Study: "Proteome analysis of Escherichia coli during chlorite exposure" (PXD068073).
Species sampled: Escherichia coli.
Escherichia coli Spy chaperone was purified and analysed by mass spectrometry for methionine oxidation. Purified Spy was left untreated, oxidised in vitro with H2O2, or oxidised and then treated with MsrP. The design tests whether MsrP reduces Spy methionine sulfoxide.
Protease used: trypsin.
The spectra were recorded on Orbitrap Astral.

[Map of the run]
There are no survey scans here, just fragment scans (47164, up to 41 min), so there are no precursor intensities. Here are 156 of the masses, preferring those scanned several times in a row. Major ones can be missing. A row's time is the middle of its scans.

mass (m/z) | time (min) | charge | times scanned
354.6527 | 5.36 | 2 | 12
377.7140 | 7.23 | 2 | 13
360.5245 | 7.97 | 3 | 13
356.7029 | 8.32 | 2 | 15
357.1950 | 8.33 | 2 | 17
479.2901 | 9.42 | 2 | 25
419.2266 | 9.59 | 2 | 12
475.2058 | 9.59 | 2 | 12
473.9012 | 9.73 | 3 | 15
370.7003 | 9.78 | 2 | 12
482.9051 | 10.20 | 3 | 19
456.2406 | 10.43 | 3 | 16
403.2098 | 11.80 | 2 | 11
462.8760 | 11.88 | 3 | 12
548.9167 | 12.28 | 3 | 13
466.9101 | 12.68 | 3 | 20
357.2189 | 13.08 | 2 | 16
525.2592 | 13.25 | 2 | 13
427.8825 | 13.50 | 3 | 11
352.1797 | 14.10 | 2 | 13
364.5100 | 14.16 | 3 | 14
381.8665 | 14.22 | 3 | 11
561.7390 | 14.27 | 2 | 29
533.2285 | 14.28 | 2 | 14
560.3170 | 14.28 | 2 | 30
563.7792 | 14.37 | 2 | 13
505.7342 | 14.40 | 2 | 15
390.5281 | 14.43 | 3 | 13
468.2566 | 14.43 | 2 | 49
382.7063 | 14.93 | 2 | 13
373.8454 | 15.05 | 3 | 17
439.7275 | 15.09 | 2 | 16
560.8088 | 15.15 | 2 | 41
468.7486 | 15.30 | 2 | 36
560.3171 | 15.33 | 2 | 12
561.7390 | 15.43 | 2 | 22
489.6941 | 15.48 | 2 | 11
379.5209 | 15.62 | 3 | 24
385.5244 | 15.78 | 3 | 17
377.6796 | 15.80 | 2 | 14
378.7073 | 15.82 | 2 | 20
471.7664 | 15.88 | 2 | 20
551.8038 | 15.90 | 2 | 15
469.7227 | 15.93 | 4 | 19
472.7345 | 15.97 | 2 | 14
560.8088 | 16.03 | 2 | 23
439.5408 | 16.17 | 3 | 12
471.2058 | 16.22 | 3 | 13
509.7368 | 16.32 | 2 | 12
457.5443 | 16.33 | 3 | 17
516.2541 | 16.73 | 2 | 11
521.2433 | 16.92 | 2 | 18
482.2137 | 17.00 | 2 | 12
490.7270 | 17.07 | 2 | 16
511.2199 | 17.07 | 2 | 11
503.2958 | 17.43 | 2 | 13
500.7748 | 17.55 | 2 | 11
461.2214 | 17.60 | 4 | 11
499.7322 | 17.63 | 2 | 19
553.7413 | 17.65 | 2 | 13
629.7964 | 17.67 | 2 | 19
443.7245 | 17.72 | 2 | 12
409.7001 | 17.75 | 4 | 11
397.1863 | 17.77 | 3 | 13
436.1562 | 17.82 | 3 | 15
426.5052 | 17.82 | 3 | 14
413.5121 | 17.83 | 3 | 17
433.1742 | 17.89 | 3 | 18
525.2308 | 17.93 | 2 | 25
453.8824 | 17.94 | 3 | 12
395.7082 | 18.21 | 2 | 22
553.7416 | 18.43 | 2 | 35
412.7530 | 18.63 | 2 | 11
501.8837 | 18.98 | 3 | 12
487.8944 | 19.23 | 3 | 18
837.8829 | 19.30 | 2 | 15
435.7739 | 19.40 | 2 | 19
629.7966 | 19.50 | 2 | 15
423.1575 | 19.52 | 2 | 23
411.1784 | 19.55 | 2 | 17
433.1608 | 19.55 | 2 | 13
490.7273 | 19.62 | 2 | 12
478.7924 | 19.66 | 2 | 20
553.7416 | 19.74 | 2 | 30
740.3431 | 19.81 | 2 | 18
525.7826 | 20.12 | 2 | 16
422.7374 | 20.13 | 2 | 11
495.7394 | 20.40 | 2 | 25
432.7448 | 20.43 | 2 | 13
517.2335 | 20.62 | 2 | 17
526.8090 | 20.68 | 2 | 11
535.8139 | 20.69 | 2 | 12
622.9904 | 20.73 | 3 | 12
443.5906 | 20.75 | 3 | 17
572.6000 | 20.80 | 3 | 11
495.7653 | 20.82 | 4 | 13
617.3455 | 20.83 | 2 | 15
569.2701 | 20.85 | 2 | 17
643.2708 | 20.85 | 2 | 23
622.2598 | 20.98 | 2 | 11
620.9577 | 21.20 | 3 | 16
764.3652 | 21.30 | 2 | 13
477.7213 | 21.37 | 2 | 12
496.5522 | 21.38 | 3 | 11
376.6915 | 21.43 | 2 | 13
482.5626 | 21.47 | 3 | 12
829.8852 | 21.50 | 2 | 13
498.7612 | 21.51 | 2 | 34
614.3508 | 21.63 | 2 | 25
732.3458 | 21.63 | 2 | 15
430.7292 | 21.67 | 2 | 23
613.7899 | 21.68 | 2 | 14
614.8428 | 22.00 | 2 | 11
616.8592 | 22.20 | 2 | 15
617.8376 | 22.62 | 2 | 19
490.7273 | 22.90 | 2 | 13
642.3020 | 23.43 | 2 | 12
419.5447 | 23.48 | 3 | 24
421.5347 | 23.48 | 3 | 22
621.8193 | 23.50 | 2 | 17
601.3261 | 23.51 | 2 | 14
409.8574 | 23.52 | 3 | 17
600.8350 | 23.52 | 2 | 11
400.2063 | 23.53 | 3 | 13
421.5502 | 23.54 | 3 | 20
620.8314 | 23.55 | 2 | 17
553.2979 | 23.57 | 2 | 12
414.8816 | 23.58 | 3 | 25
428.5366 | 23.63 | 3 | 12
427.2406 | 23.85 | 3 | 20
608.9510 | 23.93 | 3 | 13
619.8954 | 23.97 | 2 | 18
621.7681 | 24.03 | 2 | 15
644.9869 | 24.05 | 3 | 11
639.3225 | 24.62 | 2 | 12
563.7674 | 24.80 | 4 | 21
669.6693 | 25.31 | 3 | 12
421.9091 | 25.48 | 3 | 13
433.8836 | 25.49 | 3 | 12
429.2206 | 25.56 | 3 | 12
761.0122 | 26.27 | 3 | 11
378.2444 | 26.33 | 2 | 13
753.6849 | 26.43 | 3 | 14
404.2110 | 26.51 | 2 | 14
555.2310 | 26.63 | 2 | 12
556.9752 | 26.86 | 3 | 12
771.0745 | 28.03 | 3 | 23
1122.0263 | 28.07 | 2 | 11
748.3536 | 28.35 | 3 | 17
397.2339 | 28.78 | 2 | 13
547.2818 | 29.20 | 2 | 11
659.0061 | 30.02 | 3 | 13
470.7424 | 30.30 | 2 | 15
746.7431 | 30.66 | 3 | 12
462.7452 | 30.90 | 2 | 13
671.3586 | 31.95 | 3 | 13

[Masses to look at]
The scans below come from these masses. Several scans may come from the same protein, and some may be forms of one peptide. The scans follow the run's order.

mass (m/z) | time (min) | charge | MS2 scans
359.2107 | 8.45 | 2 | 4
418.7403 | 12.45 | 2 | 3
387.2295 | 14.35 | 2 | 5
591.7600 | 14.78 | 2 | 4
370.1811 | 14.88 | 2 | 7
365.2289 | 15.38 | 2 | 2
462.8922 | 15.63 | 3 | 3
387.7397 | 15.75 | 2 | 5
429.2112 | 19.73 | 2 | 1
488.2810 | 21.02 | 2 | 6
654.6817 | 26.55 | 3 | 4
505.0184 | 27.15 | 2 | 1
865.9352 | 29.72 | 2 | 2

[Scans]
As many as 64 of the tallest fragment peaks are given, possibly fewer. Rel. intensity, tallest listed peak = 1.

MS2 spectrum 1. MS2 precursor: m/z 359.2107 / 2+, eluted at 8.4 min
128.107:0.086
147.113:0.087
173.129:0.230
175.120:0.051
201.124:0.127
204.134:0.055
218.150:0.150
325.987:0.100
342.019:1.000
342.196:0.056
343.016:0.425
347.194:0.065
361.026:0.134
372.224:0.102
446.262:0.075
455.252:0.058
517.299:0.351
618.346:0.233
Leading candidate: VTAVEAK [confident]
What each peak is:
ion	m/z
y1 +K	147.113
y2 +A	218.150
y3 +E	347.194
y4 +V	446.262
y5 +A	517.299
y6 +T	618.346
b2 +VT	201.124
a2	173.129

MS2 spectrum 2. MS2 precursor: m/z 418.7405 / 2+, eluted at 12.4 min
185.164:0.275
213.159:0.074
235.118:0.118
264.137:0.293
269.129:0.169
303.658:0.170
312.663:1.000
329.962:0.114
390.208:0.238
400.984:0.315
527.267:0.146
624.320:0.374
Leading candidate: VLPHGTGR [likely]
What each peak is:
ion	m/z
y4	390.208
y5 +H	527.267
y5++	264.137
y6 +P	624.320
y6++	312.663
b2 +VL	213.159
y6-H2O++	303.658
a2	185.164
int PH	235.118

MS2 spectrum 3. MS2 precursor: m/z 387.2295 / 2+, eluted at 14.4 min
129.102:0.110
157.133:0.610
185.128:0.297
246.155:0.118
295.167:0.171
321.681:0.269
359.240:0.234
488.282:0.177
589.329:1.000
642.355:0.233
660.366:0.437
Leading candidate: LATELAR [confident]
What each peak is:
ion	m/z
y2 +AR	246.155
y3 +L	359.240
y4 +E	488.282
y5 +T	589.329
y5++	295.167
y6 +A	660.366
b2 +LA	185.128
y6-H2O	642.355
y6-H2O++	321.681
a2	157.133

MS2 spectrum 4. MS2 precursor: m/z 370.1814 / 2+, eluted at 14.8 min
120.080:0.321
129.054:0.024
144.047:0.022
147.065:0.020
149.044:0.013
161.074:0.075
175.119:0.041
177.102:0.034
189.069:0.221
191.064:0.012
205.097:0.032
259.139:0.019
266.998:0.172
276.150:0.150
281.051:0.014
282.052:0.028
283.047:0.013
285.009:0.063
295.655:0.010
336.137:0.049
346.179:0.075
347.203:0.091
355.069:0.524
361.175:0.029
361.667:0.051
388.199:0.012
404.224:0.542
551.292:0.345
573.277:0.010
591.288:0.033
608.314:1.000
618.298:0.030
Leading candidate: MGFGATR [confident]
What each peak is:
ion	m/z
y1 +R	175.119
y3 +AT	347.203
y4 +G	404.224
y5 +F	551.292
y5++	276.150
y6 +G	608.314
b2 +MG	189.069
b3 +F	336.137
y2-NH3	259.139
y6-NH3	591.288
y6-H2O++	295.655
a2	161.074
p-H2O++	361.175
p-NH3++	361.667
int GF-CO	177.102
int GF	205.097
Imm-F	120.080

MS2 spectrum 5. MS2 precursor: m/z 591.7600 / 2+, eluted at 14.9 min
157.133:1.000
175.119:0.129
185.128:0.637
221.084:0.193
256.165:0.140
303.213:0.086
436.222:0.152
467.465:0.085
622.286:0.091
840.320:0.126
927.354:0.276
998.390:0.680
Leading candidate: AIASDCADGMTK [probable]
What each peak is:
ion	m/z
y4	436.222
y6 +AD	622.286
y8 +DC	840.320
y9 +S	927.354
y10 +A	998.390
b2 +AI	185.128
b3 +A	256.165
a2	157.133

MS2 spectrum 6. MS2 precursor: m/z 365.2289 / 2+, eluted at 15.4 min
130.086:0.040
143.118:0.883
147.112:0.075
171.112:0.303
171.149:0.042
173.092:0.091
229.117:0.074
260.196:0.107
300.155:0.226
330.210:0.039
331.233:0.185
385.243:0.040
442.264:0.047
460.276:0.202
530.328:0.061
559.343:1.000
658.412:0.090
Leading candidate: AVVEALK [confident]
What each peak is:
ion	m/z
y1 +K	147.112
y2 +L	260.196
y3 +A	331.233
y4 +E	460.276
y5 +V	559.343
y6 +V	658.412
b2 +AV	171.112
y1-NH3	130.086
y4-H2O	442.264
a2	143.118
int VE	229.117
int VEA	300.155

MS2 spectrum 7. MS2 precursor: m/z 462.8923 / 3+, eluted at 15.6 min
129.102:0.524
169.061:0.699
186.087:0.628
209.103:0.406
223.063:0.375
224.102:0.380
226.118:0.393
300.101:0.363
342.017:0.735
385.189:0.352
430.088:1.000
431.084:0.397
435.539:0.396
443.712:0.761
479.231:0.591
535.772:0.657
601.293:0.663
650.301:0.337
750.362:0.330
Leading candidate: none found

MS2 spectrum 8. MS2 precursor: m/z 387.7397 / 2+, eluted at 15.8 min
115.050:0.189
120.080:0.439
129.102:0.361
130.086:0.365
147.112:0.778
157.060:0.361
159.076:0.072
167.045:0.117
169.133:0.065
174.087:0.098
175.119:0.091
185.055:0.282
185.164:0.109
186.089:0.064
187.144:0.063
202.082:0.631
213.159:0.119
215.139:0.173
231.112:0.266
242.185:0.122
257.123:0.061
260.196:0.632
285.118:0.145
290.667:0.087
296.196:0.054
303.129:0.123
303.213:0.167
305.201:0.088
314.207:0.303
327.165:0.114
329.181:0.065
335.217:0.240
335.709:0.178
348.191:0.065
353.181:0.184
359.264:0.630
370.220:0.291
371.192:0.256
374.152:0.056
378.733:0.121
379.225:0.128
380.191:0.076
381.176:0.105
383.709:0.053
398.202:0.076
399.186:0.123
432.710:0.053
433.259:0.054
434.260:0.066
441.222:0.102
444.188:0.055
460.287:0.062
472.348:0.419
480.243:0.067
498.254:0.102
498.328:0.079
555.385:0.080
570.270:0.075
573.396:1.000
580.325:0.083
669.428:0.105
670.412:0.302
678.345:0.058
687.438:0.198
Leading candidate: SNTIVLK [confident]
What each peak is:
ion	m/z
y1 +K	147.112
y2 +L	260.196
y3 +V	359.264
y4 +I	472.348
y5 +T	573.396
y6 +N	687.438
b2 +SN	202.082
b3 +T	303.129
y1-H2O	129.102
y1-NH3	130.086
y2-H2O	242.185
y5-H2O	555.385
y6-H2O	669.428
y6-NH3	670.412
y6-H2O++	335.217
y6-NH3++	335.709
b2-NH3	185.055
b3-H2O	285.118
b4-H2O	398.202
b4-NH3	399.186
b5-NH3	498.254
a2	174.087
p-H2O++	378.733
p-NH3++	379.225
int IV-CO	185.164
int TI-CO	187.144
int IV	213.159
int TI	215.139
int TIV-H2O	296.196
int TIV	314.207
int NTI	329.181

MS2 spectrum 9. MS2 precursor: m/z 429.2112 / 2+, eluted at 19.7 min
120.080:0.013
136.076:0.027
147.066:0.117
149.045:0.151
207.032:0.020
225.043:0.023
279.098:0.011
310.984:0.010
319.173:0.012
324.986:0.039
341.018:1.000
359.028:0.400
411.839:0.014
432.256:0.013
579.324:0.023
Leading candidate: YDFIGSR [probable]
What each peak is:
ion	m/z
y3 +GSR	319.173
y4 +I	432.256
y5 +F	579.324
b2 +YD	279.098
Imm-F	120.080
Imm-Y	136.076

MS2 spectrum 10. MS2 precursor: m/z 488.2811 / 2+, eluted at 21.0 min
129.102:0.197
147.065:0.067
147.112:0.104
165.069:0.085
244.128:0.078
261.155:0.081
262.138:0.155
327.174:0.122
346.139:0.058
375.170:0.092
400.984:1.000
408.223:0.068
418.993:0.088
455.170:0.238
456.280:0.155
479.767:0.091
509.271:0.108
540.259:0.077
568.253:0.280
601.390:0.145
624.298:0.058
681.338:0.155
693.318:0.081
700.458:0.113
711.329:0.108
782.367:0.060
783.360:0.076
Leading candidate: M[Oxidation]QVILLDK [confident]
What each peak is:
ion	m/z
y1 +K	147.112
y2 +D	262.138
y5 +ILL	601.390
y6 +V	700.458
b3 +M[Oxidation]QV	375.170
y1-H2O	129.102
y2-H2O	244.128
p-CH4SO++	456.280
p-NH3++	479.767

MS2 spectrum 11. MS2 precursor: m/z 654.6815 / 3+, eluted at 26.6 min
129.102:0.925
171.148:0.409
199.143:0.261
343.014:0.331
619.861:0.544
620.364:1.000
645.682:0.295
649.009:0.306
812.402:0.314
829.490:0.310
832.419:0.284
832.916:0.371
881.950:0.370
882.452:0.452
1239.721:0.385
Leading candidate: none found

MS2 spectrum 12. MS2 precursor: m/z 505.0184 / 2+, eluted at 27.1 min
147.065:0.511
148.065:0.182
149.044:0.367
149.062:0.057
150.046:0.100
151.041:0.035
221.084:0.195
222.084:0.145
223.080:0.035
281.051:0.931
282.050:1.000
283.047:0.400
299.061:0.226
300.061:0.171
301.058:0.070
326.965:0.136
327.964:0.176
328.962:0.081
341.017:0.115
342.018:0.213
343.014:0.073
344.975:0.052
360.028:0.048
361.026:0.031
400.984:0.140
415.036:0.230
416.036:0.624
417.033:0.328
Leading candidate: unidentified

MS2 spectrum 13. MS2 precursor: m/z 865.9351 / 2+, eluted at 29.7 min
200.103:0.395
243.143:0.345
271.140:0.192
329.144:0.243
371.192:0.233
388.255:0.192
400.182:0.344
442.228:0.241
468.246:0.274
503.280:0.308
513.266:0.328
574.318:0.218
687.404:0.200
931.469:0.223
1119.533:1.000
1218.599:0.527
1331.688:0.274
Leading candidate: AAGAELVGMEDLADQIK [confident]
What each peak is:
ion	m/z
y3 +QIK	388.255
y4 +D	503.280
y5 +A	574.318
y6 +L	687.404
y8 +ED	931.469
y10 +GM	1119.533
y11 +V	1218.599
y12 +L	1331.688
b3 +AAG	200.103
b4 +A	271.140
b5 +E	400.182
b6 +L	513.266
a4	243.143
int AGAE	329.144
int GAEL	371.192

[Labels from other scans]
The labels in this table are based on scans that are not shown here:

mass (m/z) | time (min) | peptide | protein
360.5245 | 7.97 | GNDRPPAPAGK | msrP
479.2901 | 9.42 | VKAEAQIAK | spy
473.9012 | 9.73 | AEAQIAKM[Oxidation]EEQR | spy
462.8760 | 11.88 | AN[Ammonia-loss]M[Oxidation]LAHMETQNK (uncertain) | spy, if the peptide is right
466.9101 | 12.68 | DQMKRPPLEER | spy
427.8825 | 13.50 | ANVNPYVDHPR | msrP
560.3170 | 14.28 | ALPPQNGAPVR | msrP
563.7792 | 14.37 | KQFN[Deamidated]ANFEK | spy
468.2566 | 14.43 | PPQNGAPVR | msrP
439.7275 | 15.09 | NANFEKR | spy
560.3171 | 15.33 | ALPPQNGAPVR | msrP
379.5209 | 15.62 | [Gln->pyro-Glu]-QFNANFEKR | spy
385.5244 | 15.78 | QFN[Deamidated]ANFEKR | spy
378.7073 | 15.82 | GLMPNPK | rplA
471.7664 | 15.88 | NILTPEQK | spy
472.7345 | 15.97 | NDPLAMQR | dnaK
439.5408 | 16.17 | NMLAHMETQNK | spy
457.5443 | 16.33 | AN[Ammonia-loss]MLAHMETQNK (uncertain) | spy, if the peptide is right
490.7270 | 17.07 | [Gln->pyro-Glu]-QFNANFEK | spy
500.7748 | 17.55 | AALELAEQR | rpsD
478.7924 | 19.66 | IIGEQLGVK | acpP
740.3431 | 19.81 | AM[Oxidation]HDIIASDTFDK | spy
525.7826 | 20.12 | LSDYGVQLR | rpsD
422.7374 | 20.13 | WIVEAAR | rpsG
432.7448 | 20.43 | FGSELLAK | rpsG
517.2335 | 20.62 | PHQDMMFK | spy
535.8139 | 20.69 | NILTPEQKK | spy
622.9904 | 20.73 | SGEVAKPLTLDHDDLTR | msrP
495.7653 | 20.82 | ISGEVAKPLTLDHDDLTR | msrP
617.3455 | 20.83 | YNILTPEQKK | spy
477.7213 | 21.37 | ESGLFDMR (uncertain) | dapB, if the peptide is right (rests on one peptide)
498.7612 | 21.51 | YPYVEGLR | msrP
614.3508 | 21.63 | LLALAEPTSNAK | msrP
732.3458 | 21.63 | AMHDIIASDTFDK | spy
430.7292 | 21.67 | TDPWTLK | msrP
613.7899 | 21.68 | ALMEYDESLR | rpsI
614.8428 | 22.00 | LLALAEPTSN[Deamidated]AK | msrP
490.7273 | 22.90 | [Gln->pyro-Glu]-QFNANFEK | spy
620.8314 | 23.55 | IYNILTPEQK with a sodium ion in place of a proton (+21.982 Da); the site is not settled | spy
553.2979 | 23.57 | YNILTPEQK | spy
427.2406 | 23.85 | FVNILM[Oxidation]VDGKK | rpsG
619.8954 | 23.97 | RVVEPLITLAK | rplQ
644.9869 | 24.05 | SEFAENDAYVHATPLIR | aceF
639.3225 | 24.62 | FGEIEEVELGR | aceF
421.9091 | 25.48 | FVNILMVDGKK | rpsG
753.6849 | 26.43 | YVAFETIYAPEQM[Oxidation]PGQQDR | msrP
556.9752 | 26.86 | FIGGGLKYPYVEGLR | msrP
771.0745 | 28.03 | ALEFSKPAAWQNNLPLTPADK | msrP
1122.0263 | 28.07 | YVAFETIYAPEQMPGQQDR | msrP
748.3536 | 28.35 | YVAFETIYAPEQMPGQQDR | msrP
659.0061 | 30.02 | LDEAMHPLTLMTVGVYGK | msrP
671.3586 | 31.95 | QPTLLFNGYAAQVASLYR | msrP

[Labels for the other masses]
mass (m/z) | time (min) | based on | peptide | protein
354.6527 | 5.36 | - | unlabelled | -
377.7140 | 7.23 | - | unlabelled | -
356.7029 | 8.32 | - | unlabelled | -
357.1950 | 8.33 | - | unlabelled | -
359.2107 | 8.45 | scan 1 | VTAVEAK | lpdA
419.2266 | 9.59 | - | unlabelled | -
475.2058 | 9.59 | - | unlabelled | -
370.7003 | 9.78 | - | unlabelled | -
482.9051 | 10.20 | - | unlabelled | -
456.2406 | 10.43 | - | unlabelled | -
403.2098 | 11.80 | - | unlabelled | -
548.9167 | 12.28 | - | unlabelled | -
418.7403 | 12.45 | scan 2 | VLPHGTGR (uncertain) | rplA, if the peptide is right
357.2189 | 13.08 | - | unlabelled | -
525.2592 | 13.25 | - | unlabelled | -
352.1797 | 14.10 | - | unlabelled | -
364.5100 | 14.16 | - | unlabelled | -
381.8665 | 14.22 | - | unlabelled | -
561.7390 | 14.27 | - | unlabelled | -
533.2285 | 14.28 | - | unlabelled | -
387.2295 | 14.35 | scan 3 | LATELAR | rplM
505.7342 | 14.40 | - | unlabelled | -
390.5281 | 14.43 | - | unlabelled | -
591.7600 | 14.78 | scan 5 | AIASDCADGMTK | lpdA
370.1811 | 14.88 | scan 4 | MGFGATR | rpsD
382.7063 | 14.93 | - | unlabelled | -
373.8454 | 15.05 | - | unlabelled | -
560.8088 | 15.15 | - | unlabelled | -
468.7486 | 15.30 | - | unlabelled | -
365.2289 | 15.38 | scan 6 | AVVEALK | sucB
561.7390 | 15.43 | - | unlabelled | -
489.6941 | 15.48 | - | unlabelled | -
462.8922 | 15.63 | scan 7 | unlabelled | -
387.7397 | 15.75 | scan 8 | SNTIVLK | rplW
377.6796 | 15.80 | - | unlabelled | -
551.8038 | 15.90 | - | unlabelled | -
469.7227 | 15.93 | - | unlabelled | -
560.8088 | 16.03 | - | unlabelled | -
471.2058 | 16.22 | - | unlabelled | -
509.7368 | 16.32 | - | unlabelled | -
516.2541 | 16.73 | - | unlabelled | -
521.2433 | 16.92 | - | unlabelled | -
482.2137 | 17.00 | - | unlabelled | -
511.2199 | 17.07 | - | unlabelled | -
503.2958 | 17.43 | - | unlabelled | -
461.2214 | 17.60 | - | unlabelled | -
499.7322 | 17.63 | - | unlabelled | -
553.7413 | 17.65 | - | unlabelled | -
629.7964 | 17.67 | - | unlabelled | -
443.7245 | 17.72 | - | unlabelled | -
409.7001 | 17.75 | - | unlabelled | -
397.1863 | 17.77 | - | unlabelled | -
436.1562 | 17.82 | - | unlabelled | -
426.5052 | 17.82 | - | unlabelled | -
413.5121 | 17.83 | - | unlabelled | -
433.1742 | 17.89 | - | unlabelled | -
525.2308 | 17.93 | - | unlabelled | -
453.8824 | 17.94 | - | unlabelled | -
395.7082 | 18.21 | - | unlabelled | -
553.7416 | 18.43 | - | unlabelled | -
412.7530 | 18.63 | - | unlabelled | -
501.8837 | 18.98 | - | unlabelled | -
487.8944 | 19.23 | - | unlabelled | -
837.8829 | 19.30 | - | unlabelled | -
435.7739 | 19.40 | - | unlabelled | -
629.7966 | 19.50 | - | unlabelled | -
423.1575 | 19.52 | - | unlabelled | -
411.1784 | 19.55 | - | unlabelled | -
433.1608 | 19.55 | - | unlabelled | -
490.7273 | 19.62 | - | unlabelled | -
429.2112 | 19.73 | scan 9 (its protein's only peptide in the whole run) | YDFIGSR | gatD (rests on one peptide)
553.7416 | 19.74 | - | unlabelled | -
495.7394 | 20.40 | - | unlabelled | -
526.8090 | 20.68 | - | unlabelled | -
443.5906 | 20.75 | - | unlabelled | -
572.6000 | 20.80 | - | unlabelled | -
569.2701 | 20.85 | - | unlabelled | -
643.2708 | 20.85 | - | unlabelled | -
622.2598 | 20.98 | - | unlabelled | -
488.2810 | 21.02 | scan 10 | M[Oxidation]QVILLDK | rplI
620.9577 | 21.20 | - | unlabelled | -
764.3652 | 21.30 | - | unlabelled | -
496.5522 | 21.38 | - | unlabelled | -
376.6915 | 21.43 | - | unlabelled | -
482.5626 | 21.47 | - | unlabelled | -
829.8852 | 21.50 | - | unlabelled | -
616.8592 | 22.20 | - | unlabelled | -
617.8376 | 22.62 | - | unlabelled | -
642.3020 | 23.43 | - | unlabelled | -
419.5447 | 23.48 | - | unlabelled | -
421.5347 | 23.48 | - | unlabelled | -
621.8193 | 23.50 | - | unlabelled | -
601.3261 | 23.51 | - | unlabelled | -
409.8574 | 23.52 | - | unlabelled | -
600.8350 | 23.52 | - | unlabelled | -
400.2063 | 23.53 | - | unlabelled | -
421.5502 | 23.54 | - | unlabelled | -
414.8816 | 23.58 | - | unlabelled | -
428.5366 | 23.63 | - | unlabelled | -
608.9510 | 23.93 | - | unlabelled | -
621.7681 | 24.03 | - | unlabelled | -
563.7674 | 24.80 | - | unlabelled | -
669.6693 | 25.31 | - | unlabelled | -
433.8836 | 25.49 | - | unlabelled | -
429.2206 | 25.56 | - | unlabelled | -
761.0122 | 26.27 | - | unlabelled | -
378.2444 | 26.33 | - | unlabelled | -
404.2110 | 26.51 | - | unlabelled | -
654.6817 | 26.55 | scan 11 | unlabelled | -
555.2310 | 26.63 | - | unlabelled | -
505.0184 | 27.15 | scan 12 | unlabelled | -
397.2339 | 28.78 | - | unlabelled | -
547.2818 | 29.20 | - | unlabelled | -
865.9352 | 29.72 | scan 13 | AAGAELVGMEDLADQIK | rplA
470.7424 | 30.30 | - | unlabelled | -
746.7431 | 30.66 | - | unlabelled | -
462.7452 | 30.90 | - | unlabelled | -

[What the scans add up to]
- Scans 1 and 5: 2 peptides of Dihydrolipoyl dehydrogenase (lpdA, P0A9P2). These scans cover residues 238-244 and 387-398 of its 474 residues.